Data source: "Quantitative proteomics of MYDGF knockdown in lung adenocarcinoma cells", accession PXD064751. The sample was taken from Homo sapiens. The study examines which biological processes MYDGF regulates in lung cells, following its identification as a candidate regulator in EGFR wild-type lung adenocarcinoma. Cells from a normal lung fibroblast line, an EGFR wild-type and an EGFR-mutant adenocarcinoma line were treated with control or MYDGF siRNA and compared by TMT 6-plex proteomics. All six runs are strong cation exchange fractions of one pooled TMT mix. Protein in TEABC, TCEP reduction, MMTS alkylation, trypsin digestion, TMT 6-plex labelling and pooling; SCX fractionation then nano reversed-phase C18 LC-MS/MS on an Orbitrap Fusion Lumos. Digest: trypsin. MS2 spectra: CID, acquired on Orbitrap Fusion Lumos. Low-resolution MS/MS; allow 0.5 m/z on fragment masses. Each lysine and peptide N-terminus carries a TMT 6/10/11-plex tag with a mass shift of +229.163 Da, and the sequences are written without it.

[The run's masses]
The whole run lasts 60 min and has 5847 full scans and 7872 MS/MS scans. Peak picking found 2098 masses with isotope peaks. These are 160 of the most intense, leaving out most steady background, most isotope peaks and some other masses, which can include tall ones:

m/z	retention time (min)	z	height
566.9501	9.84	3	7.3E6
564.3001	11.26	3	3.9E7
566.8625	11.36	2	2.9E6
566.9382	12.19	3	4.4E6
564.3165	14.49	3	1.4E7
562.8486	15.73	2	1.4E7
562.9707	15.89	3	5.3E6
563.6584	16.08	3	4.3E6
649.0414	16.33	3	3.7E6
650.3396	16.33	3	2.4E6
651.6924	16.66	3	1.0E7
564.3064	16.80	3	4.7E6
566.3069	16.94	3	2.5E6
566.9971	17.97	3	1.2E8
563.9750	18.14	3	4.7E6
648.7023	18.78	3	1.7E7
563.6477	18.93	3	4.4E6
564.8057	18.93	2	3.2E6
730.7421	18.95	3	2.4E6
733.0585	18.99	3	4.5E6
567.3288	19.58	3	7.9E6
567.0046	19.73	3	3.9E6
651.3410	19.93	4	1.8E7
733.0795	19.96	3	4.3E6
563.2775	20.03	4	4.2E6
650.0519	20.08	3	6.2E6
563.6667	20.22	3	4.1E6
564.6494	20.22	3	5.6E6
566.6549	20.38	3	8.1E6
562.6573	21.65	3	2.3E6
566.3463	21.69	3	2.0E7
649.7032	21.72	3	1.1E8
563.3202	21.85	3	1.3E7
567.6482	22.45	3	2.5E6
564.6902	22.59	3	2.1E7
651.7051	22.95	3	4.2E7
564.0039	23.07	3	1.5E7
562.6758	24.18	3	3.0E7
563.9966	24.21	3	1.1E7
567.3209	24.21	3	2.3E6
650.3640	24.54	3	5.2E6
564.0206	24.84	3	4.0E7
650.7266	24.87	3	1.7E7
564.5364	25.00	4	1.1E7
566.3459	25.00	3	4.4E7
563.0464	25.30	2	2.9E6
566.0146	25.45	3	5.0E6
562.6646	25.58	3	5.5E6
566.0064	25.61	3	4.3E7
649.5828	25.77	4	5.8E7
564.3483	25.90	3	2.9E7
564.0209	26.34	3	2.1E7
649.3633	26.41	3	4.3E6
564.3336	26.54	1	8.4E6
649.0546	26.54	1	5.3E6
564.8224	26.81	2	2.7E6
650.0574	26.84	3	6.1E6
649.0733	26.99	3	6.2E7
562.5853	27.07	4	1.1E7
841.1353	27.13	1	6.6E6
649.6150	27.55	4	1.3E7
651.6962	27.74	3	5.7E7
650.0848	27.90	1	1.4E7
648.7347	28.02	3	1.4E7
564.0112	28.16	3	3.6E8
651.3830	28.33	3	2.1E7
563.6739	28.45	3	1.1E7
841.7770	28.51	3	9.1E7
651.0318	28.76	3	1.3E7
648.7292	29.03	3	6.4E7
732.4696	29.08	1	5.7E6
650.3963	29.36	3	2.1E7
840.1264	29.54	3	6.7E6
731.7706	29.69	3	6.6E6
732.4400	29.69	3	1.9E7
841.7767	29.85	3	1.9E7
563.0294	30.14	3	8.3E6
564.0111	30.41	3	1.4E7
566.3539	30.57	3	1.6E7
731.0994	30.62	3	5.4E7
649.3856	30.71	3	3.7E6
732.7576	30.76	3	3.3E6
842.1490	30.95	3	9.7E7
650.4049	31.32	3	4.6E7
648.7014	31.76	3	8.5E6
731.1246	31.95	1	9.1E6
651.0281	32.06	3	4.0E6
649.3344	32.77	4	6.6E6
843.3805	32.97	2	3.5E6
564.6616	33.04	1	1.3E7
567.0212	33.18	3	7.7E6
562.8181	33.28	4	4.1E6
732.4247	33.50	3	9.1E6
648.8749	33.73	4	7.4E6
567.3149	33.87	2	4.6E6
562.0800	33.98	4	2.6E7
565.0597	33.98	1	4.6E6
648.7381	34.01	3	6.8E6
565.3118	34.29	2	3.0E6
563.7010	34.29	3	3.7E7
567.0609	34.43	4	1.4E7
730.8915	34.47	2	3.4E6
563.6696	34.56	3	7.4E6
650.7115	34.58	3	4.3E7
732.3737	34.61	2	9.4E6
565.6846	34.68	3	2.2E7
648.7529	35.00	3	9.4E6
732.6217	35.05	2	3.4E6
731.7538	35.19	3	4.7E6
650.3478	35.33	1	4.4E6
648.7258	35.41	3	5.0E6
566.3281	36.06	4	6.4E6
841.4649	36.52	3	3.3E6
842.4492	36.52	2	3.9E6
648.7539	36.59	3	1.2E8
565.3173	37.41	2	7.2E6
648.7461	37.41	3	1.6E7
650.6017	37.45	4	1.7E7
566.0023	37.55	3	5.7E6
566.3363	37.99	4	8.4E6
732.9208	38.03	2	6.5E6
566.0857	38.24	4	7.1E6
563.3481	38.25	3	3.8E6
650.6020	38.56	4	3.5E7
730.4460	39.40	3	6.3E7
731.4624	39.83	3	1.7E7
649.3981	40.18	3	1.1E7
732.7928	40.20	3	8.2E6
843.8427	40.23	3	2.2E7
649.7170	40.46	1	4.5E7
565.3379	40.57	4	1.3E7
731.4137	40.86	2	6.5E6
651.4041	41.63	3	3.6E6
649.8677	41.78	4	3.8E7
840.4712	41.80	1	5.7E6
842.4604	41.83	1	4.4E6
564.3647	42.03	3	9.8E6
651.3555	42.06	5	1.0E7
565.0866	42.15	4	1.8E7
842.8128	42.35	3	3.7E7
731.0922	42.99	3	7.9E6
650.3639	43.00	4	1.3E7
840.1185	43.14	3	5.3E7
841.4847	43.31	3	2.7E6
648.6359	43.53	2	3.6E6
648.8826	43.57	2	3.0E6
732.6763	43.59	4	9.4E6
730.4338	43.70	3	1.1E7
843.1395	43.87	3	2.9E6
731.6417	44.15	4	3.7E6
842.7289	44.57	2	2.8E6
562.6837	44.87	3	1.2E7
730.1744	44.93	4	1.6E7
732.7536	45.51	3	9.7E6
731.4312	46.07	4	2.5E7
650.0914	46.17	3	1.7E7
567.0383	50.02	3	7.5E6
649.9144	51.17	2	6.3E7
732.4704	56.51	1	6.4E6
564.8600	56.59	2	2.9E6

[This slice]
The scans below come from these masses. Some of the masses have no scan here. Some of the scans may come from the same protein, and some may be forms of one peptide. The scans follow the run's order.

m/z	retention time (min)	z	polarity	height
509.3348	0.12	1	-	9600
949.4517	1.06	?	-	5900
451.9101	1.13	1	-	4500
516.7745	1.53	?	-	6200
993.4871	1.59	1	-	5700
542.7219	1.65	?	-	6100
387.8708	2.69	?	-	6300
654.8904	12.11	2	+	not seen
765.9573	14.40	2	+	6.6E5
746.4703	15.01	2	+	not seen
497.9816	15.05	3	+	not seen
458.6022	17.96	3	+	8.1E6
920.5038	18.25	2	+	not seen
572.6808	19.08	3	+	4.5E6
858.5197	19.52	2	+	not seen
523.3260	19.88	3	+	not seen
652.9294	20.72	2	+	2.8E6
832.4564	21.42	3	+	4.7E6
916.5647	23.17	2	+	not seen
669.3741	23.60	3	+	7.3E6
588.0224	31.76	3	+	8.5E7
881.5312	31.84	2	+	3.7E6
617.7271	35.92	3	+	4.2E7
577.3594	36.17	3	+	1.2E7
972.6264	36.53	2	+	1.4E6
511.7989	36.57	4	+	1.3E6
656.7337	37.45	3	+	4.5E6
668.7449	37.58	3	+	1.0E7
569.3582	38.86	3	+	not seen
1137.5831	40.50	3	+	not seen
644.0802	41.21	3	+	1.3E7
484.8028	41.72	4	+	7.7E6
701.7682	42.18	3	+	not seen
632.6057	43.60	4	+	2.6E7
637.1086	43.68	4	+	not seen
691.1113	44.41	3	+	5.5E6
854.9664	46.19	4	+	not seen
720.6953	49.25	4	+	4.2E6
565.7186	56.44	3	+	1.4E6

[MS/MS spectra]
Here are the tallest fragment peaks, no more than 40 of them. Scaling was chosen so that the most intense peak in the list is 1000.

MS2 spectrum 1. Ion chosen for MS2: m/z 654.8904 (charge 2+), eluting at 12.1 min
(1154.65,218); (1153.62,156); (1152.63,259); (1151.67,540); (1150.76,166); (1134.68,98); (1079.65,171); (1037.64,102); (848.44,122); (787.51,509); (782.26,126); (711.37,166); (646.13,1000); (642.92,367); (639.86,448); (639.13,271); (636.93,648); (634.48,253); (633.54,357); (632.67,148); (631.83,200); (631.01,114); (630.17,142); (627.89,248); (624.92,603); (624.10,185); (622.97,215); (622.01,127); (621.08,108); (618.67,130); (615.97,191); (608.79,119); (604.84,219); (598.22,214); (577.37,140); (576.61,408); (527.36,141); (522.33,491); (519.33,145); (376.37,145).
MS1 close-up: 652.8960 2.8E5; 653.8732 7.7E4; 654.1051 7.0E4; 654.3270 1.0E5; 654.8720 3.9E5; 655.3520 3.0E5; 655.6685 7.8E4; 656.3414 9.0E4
Proposed peptide: AKEYSPR (prob. 75%)
Peak identities:
b5^2	519.33
y4	522.33
precursor-18^2	646.13
b3	787.51
b5	1037.64
b6	1134.68

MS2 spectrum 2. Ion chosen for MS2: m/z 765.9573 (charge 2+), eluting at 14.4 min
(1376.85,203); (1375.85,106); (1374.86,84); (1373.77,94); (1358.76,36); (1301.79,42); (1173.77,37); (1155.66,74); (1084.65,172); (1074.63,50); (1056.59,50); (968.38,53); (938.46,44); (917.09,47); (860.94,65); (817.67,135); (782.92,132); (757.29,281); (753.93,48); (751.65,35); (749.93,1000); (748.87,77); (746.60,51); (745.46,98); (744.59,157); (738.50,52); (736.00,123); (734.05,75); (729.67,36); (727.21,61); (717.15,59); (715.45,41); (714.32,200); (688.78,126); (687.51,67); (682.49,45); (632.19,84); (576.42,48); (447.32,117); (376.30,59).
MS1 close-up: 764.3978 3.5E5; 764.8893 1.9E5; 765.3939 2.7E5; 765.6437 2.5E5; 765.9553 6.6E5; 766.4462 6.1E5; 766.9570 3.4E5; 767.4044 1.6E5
Proposed peptide: ARQELQEAK (prob. 99%)
Peak identities:
y1	376.30
y2	447.32
y3	576.42
y4-17	687.51
b4	714.32
b4 13C	715.45
precursor-18^2	757.29
y5	817.67
b6-17	938.46
y7	1074.63
b7	1084.65
b8	1155.66

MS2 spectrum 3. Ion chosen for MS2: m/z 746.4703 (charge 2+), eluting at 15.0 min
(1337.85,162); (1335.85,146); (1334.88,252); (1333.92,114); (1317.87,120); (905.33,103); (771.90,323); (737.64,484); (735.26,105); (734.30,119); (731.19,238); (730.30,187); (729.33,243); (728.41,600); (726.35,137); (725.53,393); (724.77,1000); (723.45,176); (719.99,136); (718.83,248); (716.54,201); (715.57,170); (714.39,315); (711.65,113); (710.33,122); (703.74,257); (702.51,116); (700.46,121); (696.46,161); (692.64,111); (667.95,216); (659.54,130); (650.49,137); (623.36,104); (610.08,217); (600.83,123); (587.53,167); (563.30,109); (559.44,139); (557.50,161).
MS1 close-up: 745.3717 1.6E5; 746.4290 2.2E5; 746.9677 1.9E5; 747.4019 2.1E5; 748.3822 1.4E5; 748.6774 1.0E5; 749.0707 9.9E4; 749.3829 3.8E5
Proposed peptide: KTSTLQTVR (prob. 75%)
Peak identities:
a1	559.44
b1	587.53
b7^2	610.08
b8^2	659.54
y6-17	700.46
precursor-18^2	737.64
y8	905.33
b8	1317.87

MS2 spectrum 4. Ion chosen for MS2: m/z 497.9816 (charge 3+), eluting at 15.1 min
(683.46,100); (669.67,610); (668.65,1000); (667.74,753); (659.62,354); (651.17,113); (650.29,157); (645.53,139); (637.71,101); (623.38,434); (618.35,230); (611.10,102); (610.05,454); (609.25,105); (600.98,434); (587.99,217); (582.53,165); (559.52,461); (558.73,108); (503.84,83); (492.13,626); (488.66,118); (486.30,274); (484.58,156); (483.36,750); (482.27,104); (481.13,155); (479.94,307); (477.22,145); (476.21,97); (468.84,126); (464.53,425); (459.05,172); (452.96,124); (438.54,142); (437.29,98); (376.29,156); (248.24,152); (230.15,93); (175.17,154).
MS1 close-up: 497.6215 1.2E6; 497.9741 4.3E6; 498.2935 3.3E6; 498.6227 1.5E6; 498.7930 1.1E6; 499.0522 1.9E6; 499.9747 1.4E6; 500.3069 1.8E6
Proposed peptide: KTSTLQTVR (prob. 90%)
Peak identities:
y1	175.17
b5-18^2 or y4-17	486.30
precursor-18^3	492.13
b6^2 or a1	559.52
b7-18^2	600.98
b7^2	610.05
b8^2	659.62

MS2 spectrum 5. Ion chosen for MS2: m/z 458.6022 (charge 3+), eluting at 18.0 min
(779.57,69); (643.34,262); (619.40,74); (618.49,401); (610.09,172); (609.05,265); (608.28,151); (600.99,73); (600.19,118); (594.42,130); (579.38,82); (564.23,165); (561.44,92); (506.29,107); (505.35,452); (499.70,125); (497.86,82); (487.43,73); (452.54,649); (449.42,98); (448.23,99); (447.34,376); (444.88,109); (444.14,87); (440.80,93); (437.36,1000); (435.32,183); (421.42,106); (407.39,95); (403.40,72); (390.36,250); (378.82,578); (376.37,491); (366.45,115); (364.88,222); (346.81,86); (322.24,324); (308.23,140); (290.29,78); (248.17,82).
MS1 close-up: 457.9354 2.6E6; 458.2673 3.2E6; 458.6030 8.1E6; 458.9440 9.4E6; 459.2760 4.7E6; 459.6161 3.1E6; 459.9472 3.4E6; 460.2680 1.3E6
Proposed peptide: M(+15.99)EHLIEK (prob. 99%)
Peak identities:
y5^3	290.29
b3^2	322.24
y4^2	366.45
y1	376.37
b4^2	378.82
precursor-18^3	452.54
y2-18	487.43
b6^2 or y6^2	499.70
y2	505.35
y3	618.49
y3 13C	619.40
b3	643.34

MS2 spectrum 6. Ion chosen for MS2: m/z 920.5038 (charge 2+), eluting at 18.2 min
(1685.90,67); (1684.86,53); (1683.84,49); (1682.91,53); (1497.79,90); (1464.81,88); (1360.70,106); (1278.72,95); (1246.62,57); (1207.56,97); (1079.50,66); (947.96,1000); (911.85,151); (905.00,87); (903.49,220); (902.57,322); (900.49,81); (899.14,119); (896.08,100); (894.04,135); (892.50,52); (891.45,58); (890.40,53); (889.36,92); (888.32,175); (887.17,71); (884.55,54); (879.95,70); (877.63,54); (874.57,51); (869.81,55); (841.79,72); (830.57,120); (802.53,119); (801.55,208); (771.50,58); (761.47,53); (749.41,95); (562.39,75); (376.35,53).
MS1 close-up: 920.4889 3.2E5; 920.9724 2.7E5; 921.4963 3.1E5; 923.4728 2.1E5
Proposed peptide: IHNQNNEQAWK (prob. 99%)
Peak identities:
y1	376.35
y2	562.39
y10^2	749.41
y4	761.47
precursor-18^2	911.85
b7	1079.50
b8	1207.56
y8	1246.62
b9	1278.72
y9	1360.70
b10	1464.81
y10	1497.79

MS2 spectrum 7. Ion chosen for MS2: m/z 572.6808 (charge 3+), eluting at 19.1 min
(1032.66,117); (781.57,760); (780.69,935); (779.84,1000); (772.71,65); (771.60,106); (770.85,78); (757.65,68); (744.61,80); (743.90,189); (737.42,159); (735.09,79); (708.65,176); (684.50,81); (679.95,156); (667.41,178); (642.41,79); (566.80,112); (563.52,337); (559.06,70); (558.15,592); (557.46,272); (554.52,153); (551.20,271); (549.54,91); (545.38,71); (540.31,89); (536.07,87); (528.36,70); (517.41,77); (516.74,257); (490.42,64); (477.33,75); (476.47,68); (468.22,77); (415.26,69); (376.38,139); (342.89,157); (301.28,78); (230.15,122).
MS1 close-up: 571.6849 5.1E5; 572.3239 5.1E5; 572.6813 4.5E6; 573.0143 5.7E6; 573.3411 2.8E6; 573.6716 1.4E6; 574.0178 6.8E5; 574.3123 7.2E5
Proposed peptide: ALNRPPTYPTK (prob. 99%)
Peak identities:
b1	301.28
b4^2	342.89
y1	376.38
y6^2	468.22
y2	477.33
b7^2	490.42
y7^2	516.74
b3	528.36
y3-17	557.46
precursor-18^3	566.80
b4-17	667.41
b4	684.50
y10^2	708.65
y4	737.42
y7	1032.66

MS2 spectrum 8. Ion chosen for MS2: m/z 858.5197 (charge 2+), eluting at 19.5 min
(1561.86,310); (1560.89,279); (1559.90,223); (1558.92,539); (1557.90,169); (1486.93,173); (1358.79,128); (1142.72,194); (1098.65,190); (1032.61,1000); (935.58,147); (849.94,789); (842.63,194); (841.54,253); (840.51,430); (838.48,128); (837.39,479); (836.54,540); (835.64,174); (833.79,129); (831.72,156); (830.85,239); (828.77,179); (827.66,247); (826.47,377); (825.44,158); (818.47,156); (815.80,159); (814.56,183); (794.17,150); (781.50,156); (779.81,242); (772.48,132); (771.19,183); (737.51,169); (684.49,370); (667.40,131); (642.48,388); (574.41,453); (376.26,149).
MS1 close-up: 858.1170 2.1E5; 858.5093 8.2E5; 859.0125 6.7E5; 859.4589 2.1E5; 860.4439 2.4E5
The same neutral mass as scan 7, in a different charge state and at about the same time. The peaks in common include that scan's b4, y1, y4 and y7.
Proposed peptide: ALNRPPTYPTK (prob. 99%)
Peak identities:
y1	376.26
y3	574.41
b4-17	667.40
b4	684.49
y4	737.51
b5	781.50
precursor-18^2	849.94
y6	935.58
y7	1032.61
b8	1142.72

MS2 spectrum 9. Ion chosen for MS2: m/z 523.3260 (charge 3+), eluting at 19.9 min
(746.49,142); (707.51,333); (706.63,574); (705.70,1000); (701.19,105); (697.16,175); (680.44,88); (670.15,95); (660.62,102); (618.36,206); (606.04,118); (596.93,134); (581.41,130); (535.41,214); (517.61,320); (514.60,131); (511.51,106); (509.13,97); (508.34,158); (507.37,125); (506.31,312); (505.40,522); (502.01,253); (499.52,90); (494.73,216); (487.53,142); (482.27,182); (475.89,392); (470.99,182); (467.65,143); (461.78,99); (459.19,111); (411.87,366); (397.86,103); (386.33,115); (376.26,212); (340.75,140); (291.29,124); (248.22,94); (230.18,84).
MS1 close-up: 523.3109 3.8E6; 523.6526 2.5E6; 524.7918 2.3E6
Proposed peptide: RLPPQ(+0.98)QIEK (prob. 95%)
Peak identities:
y1	376.26
b1	386.33
b5^2	411.87
b6^2	475.89
b2	499.52
y2	505.40
precursor-18^3	517.61
y7^2	535.41
b8^2	596.93
y3	618.36
y4	746.49

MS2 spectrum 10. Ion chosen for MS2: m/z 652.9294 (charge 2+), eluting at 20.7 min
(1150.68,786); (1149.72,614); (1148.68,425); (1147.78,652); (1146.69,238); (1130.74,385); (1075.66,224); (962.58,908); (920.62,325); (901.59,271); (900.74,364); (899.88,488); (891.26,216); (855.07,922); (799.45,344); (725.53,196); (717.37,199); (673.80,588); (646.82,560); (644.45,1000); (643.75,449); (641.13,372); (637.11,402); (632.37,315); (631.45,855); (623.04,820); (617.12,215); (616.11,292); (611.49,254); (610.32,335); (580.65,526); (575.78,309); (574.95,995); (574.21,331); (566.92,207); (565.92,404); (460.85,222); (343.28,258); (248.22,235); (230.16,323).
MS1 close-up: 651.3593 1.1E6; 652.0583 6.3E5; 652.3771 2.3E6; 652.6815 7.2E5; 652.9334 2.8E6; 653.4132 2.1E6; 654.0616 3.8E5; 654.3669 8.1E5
Proposed peptide: LYGKPIR (prob. 90%)
Peak identities:
b1	343.28
b4^2	460.85
b6^2	565.92
precursor-18^2	643.75
y4-17	725.53
y5	799.45
b4	920.62
y6	962.58
b6	1130.74

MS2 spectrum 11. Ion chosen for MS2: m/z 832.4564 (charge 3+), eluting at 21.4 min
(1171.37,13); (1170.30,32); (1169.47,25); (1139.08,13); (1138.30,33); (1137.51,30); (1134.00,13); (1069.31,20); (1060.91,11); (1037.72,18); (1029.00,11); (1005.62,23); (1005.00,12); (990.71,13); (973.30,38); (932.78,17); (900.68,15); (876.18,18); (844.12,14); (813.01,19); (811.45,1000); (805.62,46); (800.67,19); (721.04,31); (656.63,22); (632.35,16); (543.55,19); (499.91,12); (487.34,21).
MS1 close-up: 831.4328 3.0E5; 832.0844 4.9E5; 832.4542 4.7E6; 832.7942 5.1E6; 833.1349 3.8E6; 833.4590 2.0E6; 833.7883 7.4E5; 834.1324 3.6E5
Proposed peptide: EGAPGKSPEEM(+15.99)YIQQK (prob. 90%)
Peak identities:
b9^2	656.63
b10^2	721.04
y15^2	1069.31

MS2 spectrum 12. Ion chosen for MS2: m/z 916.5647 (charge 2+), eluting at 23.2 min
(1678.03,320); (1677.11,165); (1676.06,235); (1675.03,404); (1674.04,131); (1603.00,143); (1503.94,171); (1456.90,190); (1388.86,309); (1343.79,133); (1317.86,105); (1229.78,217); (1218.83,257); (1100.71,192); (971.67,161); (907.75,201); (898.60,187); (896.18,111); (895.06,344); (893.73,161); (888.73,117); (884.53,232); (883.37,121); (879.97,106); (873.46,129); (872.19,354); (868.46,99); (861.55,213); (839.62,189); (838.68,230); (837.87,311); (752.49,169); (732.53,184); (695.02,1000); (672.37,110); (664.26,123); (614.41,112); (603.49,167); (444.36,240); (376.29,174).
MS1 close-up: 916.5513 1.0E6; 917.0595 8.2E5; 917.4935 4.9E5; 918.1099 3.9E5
Proposed peptide: VDAVKEENLK (prob. 99%)
Peak identities:
y1	376.29
b2	444.36
y3	603.49
b4	614.41
y8^2	695.02
y4	732.53
y9^2	752.49
y5	861.55
precursor-18^2	907.75
b5	971.67
b6	1100.71
y6	1218.83
b7	1229.78
y7	1317.86
b8	1343.79
y8	1388.86
b9	1456.90
y9	1503.94

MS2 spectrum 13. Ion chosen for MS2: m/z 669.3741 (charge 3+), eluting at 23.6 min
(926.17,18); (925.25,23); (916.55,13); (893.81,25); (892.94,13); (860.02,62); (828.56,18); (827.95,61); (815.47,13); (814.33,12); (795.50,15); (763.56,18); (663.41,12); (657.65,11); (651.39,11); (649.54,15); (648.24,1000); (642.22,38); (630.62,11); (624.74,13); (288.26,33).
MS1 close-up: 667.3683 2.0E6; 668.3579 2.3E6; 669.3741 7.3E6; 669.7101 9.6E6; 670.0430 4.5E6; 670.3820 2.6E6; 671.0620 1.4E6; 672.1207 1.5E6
Proposed peptide: M(+15.99)KLLQEENEELR (prob. 90%)
Peak identities:
y2	288.26
y5-18	642.22
b10^2	860.02

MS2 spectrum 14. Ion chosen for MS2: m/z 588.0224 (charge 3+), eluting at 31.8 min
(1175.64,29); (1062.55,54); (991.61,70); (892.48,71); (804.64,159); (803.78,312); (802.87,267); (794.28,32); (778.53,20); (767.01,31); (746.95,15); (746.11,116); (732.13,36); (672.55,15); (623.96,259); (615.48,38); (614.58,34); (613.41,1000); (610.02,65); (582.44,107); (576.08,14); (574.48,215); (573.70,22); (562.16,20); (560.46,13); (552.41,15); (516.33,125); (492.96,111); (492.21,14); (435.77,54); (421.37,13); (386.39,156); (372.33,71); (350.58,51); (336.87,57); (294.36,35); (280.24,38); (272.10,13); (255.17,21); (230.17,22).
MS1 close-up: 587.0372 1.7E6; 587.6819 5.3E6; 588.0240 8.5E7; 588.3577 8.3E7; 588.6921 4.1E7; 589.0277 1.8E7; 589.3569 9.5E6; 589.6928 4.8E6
Proposed peptide: KLAVNM(+31.99)VPFPR (prob. 90%)
Peak identities:
y2-17	255.17
b1^2	294.36
b3^2	386.39
b4^2	435.77
b5^2	492.96
y4	516.33
b6^2	574.48
precursor-18^3	582.44
y5	615.48
b7^2	623.96
a2	672.55
b9^2	746.11
y6	778.53
y7	892.48
y8	991.61
y9	1062.55
y10	1175.64

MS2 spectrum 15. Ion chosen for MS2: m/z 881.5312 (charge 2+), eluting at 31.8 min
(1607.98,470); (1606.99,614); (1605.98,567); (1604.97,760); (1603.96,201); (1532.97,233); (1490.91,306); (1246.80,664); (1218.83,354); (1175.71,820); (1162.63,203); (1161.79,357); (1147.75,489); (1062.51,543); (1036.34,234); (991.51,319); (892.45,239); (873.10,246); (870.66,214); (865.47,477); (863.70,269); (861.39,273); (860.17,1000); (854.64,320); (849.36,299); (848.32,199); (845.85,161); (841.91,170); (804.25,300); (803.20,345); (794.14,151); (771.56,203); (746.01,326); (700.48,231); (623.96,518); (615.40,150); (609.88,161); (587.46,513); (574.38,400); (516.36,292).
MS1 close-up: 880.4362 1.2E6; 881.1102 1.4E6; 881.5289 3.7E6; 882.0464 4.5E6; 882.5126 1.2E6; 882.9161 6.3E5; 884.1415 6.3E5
The same neutral mass as scan 14, in a different charge state and at about the same time. Shared peaks include that scan's b7^2, b9^2, y4, y5, y7, y8, y9 and y10.
Proposed peptide: KLAVNM(+31.99)VPFPR (prob. 90%)
Peak identities:
y4	516.36
b6^2	574.38
b1	587.46
y5	615.40
b7^2	623.96
b2	700.48
b9^2	746.01
b3	771.56
b4	870.66
y7	892.45
y8	991.51
y9	1062.51
b6	1147.75
y10	1175.71
b7	1246.80
b9	1490.91

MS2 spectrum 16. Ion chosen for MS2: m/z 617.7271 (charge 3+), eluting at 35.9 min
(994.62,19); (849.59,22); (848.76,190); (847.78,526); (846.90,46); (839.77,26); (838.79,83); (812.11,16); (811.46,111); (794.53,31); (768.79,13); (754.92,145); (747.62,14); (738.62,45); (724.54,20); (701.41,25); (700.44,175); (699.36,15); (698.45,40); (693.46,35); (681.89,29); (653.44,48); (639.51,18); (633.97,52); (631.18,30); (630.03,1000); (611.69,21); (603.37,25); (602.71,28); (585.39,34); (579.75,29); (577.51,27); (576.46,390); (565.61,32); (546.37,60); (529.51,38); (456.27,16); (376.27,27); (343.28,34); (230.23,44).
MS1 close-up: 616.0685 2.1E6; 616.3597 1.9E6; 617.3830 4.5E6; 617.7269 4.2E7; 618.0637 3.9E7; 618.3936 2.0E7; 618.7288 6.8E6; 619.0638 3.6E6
Proposed peptide: IIEDKTFGLK (prob. 99%)
Peak identities:
b1	343.28
y1	376.27
b2	456.27
y3	546.37
y6^2	576.46
b3	585.39
y7^2	633.97
b7^2	653.44
b8^2	681.89
y4	693.46
y8^2	698.45
b4	700.44
b4 13C	701.41
b9^2	738.62
y9^2	754.92
y5	794.53

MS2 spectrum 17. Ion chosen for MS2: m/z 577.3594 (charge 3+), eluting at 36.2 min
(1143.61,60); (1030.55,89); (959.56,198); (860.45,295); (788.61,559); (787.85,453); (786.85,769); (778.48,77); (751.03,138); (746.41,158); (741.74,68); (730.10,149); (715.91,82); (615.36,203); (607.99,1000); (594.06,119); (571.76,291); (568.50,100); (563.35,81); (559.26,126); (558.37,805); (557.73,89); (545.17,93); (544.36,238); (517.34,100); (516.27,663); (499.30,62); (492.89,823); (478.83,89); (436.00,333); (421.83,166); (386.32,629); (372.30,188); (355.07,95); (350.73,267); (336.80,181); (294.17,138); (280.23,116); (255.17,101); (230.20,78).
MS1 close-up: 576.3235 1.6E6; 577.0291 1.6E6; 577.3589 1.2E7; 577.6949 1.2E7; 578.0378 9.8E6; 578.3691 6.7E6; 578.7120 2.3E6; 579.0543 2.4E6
Relative to scan 14, the neutral mass is about 31.99 Da lighter. Recurring here: scan 14's b1^2, b3^2, b4^2, b5^2, y4 and y5. Shifted by that mass, divided by the ion's charge: that scan's b6^2 to 558.37, b7^2 to 607.99, b9^2 to 730.10, y6 to 746.41, y7 to 860.45.
Proposed peptide: KLAVNMVPFPR (prob. 99%)
Peak identities:
y2-17	255.17
b1^2	294.17
b2^2	350.73
b3^2	386.32
b4^2	436.00
b5^2	492.89
y4-17	499.30
y4	516.27
y4 13C	517.34
b6^2	558.37
b7^2	607.99
y5	615.36
b9^2	730.10
y6	746.41
b10^2	778.48
y7	860.45
y8	959.56
y9	1030.55
y10	1143.61

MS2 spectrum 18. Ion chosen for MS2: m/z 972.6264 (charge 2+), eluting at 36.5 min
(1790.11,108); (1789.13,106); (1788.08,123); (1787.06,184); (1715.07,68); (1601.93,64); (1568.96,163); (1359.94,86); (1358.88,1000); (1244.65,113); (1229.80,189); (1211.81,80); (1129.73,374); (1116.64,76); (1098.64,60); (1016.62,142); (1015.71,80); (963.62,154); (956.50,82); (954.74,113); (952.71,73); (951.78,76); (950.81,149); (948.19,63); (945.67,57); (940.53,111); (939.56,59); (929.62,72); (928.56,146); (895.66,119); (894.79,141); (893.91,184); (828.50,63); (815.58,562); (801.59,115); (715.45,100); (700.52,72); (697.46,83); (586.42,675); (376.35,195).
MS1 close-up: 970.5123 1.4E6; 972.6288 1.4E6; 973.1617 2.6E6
Proposed peptide: IKDLSTIEPLK (prob. 75%); or LKDISTLEPLK (prob. 20%)
I/L variants: identical fragment masses.
Peak identities for the first candidate:
y1	376.35
y3	586.42
y4-18	697.46
b2	700.52
y4	715.45
y10^2	801.59
b3	815.58
y5	828.50
b4	928.56
precursor-18^2	963.62
b5	1015.71
y7	1016.62
b6-18	1098.64
b6	1116.64
y8	1129.73
b7-18	1211.81
b7	1229.80
y9	1244.65
b8	1358.88
b8 13C	1359.94
b10	1568.96
y10	1601.93

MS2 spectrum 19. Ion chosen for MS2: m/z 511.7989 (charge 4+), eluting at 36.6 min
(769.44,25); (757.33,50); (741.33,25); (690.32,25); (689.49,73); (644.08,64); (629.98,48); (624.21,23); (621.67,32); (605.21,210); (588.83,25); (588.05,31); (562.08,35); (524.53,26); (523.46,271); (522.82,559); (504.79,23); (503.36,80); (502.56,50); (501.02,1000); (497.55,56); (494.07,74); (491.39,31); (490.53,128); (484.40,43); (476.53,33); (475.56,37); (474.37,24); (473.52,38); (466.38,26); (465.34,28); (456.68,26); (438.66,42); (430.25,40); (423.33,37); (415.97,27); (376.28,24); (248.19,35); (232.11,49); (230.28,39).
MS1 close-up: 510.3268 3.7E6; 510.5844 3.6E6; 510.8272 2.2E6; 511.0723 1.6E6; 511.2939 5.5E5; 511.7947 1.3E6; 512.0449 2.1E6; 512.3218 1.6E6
Proposed peptide: FRVVVVDSRPWLEGR (prob. 98%)
Peak identities:
y2	232.11
y8^2	501.02
b7^2	522.82
b13^3	605.21
y6	757.33

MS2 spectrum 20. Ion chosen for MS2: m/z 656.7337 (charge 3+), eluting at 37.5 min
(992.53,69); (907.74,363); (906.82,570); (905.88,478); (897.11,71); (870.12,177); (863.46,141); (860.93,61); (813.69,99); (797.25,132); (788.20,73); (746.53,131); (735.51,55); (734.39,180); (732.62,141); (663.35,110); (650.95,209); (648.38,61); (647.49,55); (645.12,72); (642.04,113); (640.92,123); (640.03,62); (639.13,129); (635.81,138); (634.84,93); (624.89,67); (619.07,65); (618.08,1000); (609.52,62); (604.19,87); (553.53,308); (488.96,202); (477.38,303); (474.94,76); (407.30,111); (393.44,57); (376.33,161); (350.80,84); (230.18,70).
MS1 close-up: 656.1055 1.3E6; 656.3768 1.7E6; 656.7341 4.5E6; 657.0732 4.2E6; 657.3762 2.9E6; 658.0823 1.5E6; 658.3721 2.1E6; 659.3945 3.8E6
Proposed peptide: LKIYEEAWTK (prob. 99%)
Peak identities:
b2^2	350.80
y1	376.33
b3^2	407.30
y2	477.38
b4^2	488.96
b5^2	553.53
b6^2	618.08
y8^2	634.84
precursor-18^3	650.95
y3	663.35
y4	734.39
y4 13C	735.51
b8^2	746.53
b9-18^2	788.20
b9^2	797.25
b3 or y9^2	813.69
y5	863.46
y6	992.53

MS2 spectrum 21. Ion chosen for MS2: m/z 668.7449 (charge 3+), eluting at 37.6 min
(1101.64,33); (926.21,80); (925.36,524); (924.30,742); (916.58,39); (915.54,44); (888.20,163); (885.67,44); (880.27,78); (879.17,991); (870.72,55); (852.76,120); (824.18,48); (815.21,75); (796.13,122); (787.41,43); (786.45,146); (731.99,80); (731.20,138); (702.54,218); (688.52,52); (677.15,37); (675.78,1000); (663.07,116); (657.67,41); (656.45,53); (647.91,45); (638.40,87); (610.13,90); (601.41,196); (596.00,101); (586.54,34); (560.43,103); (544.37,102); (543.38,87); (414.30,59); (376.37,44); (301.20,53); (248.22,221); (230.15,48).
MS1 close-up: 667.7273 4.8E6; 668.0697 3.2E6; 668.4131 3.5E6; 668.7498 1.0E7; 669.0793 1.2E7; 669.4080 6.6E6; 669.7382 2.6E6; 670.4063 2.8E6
Proposed peptide: RQWTSLSLRVTAK (prob. 40%)
Peak identities:
y1	376.37
b8^2	601.41
precursor-18^3	663.07
y5-17	786.45
y5-17 13C	787.41
b12^2	815.21

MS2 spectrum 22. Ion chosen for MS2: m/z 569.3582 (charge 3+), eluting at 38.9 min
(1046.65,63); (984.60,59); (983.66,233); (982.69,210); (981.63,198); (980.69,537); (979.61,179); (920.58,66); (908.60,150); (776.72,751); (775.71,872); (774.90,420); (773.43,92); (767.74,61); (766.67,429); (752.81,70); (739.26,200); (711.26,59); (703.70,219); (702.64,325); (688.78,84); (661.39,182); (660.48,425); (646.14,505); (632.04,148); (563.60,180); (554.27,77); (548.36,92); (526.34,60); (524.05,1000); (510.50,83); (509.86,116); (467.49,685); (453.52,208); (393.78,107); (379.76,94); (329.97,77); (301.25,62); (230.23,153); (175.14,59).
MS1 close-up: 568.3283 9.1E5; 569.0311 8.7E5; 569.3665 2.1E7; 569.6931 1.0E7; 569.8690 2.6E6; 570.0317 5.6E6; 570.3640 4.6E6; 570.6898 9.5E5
Proposed peptide: AKQFLPFLQR (prob. 99%)
Peak identities:
y1	175.14
b1	301.25
b2^2	329.97
b3^2	393.78
b4^2	467.49
b5^2	524.05
b7^2	646.14
y5	660.48
y5 13C	661.39
b8^2	702.64
b9^2	766.67
y6	773.43
y7	920.58
b5	1046.65

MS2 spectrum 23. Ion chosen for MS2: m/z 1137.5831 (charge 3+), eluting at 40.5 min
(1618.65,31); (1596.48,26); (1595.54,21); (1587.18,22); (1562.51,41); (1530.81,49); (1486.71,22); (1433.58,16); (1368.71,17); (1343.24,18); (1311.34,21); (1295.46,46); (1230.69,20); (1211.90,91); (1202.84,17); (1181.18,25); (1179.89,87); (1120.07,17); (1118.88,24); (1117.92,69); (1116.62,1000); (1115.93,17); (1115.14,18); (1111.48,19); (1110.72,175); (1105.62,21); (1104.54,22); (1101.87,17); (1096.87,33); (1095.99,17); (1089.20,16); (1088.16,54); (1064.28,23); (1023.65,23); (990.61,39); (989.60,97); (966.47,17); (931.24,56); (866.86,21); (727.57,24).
Proposed peptide: LIRDFDEKQQEANETLAEM(+15.99)EEELR (prob. 99%)
Peak identities:
b4	727.57
b10^2	866.86
b11^2	931.24
b6	989.60
b6 13C	990.61
b14^2	1088.16
y18^2	1211.90
b18^2	1295.46
b22^2	1562.51

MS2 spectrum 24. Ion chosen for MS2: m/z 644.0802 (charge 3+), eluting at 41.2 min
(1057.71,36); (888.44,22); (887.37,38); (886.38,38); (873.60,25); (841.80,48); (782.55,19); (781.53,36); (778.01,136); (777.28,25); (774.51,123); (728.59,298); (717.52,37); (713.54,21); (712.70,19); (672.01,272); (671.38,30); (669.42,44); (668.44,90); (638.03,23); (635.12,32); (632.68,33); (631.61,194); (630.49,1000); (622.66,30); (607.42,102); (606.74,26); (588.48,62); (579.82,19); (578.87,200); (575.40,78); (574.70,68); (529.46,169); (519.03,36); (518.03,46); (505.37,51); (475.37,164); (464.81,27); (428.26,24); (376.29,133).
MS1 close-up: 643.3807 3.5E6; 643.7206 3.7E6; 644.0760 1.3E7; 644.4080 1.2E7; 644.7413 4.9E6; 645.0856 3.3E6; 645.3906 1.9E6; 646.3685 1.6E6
Proposed peptide: unassigned

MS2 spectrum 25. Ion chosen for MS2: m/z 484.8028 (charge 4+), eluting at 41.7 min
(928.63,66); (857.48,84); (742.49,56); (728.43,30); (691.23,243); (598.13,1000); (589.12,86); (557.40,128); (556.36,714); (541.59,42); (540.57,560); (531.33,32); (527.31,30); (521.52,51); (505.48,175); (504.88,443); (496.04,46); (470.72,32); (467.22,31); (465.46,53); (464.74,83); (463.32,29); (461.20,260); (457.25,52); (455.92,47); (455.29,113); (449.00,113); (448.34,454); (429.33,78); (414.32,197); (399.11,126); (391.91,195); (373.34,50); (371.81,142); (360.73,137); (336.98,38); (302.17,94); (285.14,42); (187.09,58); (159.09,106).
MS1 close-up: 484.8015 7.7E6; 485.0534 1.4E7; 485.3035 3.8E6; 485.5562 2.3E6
Proposed peptide: LAAAWDALIVRPVRR (prob. 99%)
Peak identities:
imm(W)	159.09
y9^3	360.73
b5^2	371.81
y6^2	391.91
y10^3	399.11
b2	414.32
y7^2	448.34
b7-18^2	455.92
y11^3	461.20
b7^2	464.74
y8^2	504.88
b8^2	521.52
y4	527.31
y9^2	540.57
b4	556.36
b4 13C	557.40
y10-18^2	589.12
y10^2	598.13
y11^2	691.23
b5	742.49
b6	857.48
b7	928.63

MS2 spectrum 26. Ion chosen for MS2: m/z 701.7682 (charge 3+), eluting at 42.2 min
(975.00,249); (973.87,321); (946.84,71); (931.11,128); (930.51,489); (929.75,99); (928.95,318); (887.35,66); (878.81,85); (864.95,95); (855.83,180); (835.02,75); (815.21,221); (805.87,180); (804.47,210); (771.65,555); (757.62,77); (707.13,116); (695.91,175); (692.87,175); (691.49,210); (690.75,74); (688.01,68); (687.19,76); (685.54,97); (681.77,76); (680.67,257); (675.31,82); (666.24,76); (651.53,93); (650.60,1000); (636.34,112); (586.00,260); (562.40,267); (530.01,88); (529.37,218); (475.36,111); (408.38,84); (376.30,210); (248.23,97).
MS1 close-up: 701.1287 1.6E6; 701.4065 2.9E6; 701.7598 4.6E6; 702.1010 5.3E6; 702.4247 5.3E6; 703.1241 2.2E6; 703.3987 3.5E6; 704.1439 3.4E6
Proposed peptide: VKELELELESVK (prob. 99%)
Peak identities:
y1	376.30
b3^2	408.38
y2	475.36
b5^2	529.37
y3	562.40
b6^2	586.00
b7^2	650.60
y4	691.49
precursor-18^3	695.91
b8^2	707.13
b9^2	771.65
y5	804.47
b10^2	815.21
b11^2	864.95

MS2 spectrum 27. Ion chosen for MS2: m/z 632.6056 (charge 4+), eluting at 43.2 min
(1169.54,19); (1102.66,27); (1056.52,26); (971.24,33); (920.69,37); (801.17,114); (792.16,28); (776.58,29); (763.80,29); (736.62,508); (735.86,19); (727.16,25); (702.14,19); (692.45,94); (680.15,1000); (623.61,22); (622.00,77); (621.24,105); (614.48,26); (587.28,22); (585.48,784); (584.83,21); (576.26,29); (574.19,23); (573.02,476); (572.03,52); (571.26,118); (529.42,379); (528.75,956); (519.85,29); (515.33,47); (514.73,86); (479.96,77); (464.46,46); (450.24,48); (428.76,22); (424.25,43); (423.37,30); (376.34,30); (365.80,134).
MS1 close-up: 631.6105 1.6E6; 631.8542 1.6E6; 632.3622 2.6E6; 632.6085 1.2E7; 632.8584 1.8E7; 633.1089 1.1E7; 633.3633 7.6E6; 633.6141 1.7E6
Proposed peptide: GHYTE(-18.01)GAELVDSVLDVVRK (prob. 45%); or GHYT(-18.01)EGAELVDSVLDVVRK (prob. 40%)
The peaks do not settle the modification site.
Peak identities for the first candidate:
y4^2	365.80
y1	376.34
y5^2	423.37
b2	424.25
b6^2	428.76
b7^2	464.46
y6^2	479.96
y2-17	515.33
b8^2	528.75
y14-18^3	571.26
y8^2	573.02
b9^2	585.48
b3	587.28
y9-18^2	621.24
y10^2	680.15
b11^2	692.45
y11^2	736.62
b13-18^2	776.58
y12^2	801.17
y15^2	920.69
y16^2	971.24
b8	1056.52
b9	1169.54

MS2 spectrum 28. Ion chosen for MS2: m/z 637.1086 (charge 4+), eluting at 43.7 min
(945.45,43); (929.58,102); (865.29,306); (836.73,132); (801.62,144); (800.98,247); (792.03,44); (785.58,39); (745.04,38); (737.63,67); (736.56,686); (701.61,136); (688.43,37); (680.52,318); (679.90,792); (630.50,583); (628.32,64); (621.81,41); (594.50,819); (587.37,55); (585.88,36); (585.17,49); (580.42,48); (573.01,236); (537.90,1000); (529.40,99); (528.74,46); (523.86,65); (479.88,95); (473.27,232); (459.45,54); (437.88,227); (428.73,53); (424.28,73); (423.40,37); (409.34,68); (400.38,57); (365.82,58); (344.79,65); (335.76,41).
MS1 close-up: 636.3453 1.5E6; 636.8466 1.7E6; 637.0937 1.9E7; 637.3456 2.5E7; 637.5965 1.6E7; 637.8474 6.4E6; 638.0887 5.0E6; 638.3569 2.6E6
Proposed peptide: GHYTEGAELVDSVLDVVRK (prob. 99%)
Peak identities:
b4^2	344.79
y4^2	365.82
b5^2	409.34
y5^2	423.40
b2	424.28
b6^2	437.88
b7^2	473.27
y6^2	479.88
y7^2	529.40
b8^2	537.90
y8^2	573.01
b3	587.37
b9^2	594.50
y9^2	630.50
y10^2	679.90
b4	688.43
b11^2	701.61
y11^2	736.56
b12^2	745.04
y12^2	800.98
y13^2	836.73
y14^2	865.29
y15^2	929.58
b7	945.45

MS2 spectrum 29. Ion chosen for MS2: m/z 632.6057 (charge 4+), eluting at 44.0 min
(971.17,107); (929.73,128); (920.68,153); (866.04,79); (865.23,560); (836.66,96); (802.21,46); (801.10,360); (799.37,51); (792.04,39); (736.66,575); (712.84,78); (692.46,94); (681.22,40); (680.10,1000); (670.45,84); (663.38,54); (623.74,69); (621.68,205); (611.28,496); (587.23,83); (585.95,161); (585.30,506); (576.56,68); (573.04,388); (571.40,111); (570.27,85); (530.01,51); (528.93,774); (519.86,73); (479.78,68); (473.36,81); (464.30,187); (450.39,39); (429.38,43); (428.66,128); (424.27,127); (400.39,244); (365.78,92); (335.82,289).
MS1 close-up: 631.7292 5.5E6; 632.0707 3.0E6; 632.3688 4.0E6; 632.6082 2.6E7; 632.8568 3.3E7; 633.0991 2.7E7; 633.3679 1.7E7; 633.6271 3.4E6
Relative to scan 28, this peptide measures about 18.01 Da lighter. Recurring here: scan 28's y6^2, y8^2, y10^2, y11^2, y12^2, y13^2, y14^2 and y15^2. Shifted by that mass, divided by the ion's charge: scan 28's b4 to 670.45, b4^2 to 335.82, b5^2 to 400.39, b6^2 to 428.66, b7^2 to 464.30.
Proposed peptide: GHYT(-18.01)EGAELVDSVLDVVRK (prob. 75%); or GHYTE(-18.01)GAELVDSVLDVVRK (prob. 15%)
The peaks do not settle the modification site.
Peak identities for the first candidate:
b4^2	335.82
y4^2	365.78
b5^2	400.39
b2	424.27
b6^2	428.66
b7^2	464.30
y6^2	479.78
b8^2	528.93
y8^2	573.04
b9^2	585.30
b3	587.23
b4	670.45
y10^2	680.10
b11^2	692.46
y11^2	736.66
y12-18^2	792.04
b5	799.37
y12^2	801.10
y13^2	836.66
y14^2	865.23
y15-18^2	920.68
y15^2	929.73
y16^2	971.17

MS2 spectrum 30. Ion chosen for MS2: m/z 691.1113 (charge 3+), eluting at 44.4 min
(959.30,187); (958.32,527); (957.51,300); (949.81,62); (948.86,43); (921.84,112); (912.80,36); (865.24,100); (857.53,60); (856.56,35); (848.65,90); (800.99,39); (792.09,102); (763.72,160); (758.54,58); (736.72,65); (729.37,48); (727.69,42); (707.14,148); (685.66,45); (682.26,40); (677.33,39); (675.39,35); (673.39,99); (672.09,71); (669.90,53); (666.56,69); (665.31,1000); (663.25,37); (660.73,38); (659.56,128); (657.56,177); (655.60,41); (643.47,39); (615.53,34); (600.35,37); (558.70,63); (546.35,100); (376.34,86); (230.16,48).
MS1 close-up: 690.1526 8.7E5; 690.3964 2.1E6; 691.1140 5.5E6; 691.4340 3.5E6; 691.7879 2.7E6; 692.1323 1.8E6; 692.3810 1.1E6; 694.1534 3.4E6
Proposed peptide: LQEELNKVLGIK (prob. 99%)
Peak identities:
y1	376.34
y3	546.35
b3	600.35
y7^2	615.53
b7^2	657.56
y4	659.56
y4 13C	660.73
y8^2	672.09
b8^2	707.14
b4	729.37
y9^2	736.72
y5	758.54
b9^2	763.72
b10^2	792.09
y10^2	800.99
b11^2	848.65
y11^2	865.24

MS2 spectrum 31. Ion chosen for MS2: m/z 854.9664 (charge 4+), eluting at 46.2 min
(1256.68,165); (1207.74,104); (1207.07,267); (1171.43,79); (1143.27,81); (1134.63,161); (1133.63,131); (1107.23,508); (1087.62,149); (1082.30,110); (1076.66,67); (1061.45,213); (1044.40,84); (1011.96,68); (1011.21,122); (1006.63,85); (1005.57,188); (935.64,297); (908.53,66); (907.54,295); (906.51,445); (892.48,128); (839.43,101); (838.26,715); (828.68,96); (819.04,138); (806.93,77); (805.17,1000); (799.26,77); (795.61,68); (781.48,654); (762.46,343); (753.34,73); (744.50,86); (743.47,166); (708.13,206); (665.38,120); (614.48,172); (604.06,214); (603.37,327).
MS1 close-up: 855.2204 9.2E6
Proposed peptide: TWSEKDLRELFEQYGAVYEINVLR (prob. 99%)
Peak identities:
b6^2	603.37
y5	614.48
b12^3	665.38
y6	743.47
y6 13C	744.50
b14^3	762.46
b15^3	781.48
b16^3	805.17
b18^3	892.48
y7	906.51
y8	1005.57
y8 13C	1006.63
b21^3	1011.21
b13^2	1061.45
y9	1076.66
y10	1133.63
b15^2	1171.43
b16^2	1207.07

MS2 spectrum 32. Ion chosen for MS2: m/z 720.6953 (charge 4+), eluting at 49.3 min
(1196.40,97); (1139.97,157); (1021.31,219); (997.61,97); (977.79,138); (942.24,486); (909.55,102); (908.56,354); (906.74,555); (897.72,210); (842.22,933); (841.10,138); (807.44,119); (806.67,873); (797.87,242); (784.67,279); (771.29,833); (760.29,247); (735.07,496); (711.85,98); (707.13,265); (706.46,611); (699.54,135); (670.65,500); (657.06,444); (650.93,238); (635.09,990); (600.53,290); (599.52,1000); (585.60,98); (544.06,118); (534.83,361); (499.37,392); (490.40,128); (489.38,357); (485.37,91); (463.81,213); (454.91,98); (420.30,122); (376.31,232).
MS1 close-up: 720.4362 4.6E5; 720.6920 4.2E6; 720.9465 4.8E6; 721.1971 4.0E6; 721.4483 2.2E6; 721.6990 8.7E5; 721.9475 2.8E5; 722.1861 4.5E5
Proposed peptide: RQVLLSAAEAAEVILRVDNIIK (prob. 99%)
Peak identities:
y1	376.31
b5^2	420.30
b6^2	463.81
y2	489.38
y2 13C	490.40
b7^2	499.37
b8^2	534.83
y7^2	544.06
b9^2	599.52
b10^2	635.09
b16^3	650.93
y9^2	657.06
b11^2	670.65
y4-17	699.54
y10^2	706.46
b12^2	735.07
b19^3	760.29
y11^2	771.29
b13^2	784.67
y12^2	806.67
b14^2	841.10
y13^2	842.22
b15^2 or y14-18^2	897.72
y14^2	906.74
b6-18	908.56
b6-18 13C	909.55
y15^2	942.24
y16^2	977.79
b7	997.61
y17^2	1021.31
b19^2	1139.97
b20^2	1196.40

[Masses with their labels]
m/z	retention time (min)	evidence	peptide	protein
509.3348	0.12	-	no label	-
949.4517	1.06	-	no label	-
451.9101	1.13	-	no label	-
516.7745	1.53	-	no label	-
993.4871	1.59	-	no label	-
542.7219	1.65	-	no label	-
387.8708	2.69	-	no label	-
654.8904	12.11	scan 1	AKEYSPR (uncertain)	HCCS, if the peptide is right
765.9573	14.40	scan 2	ARQELQEAK	NUMA1
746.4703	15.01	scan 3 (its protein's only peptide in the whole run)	KTSTLQTVR (uncertain)	NOPCHAP1, if the peptide is right (rests on one peptide)
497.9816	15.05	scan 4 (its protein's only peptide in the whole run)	KTSTLQTVR	NOPCHAP1 (rests on one peptide)
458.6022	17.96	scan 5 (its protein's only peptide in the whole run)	M(+15.99)EHLIEK	TUFT1 (rests on one peptide)
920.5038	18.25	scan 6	IHNQNNEQAWK	HCCS
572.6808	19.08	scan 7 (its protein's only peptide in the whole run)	ALNRPPTYPTK	EIF5 (rests on one peptide)
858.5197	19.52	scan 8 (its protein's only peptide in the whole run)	ALNRPPTYPTK	EIF5 (rests on one peptide)
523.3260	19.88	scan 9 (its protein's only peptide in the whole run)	RLPPQ(+0.98)QIEK	CAPZB (rests on one peptide)
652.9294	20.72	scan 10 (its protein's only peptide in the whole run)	LYGKPIR	SF3B4 (rests on one peptide)
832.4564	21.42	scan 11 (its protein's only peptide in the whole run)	EGAPGKSPEEM(+15.99)YIQQK	CTNNBIP1 (rests on one peptide)
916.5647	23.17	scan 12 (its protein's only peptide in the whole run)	VDAVKEENLK	SCOC (rests on one peptide)
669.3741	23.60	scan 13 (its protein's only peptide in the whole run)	M(+15.99)KLLQEENEELR	TJAP1 (rests on one peptide)
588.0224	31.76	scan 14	KLAVNM(+31.99)VPFPR	TUBB4B (or a close relative)
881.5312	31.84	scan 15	KLAVNM(+31.99)VPFPR	TUBB4B (or a close relative)
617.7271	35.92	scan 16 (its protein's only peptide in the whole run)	IIEDKTFGLK	ZC3H15 (rests on one peptide)
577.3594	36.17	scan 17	KLAVNMVPFPR	TUBB4B (or a close relative)
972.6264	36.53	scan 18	IKDLSTIEPLK (I or L uncertain)	ANP32A (or a close relative)
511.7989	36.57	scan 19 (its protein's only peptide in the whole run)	FRVVVVDSRPWLEGR	EIF2B4 (rests on one peptide)
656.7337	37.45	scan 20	LKIYEEAWTK	NAA15
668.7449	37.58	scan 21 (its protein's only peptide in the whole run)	RQWTSLSLRVTAK (only a guess)	LIMA1, if the peptide is right (rests on one peptide)
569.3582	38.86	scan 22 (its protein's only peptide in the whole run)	AKQFLPFLQR	SND1 (rests on one peptide)
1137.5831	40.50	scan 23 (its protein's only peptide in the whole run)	LIRDFDEKQQEANETLAEM(+15.99)EEELR	VTI1B (rests on one peptide)
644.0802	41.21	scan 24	no label	-
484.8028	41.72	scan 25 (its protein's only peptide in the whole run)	LAAAWDALIVRPVRR	ADPGK (rests on one peptide)
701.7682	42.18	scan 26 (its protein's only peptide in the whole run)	VKELELELESVK	OFD1 (rests on one peptide)
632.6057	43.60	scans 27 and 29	GHYT(-18.01)EGAELVDSVLDVVRK (site uncertain)	TUBB4B (or a close relative)
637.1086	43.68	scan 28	GHYTEGAELVDSVLDVVRK	TUBB4B (or a close relative)
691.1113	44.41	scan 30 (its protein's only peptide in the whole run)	LQEELNKVLGIK	HMMR (rests on one peptide)
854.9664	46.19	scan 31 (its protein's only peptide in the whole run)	TWSEKDLRELFEQYGAVYEINVLR	CELF1 (rests on one peptide)
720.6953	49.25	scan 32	RQVLLSAAEAAEVILRVDNIIK	CCT2
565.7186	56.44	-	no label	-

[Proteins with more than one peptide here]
- Scans 14, 15, 17, 27, 28 and 29: 2 peptides of Tubulin beta-4B chain (TUBB4B, P68371). These scans cover residues 104-122 and 252-262 of its 445 residues. Each could also come from a close relative.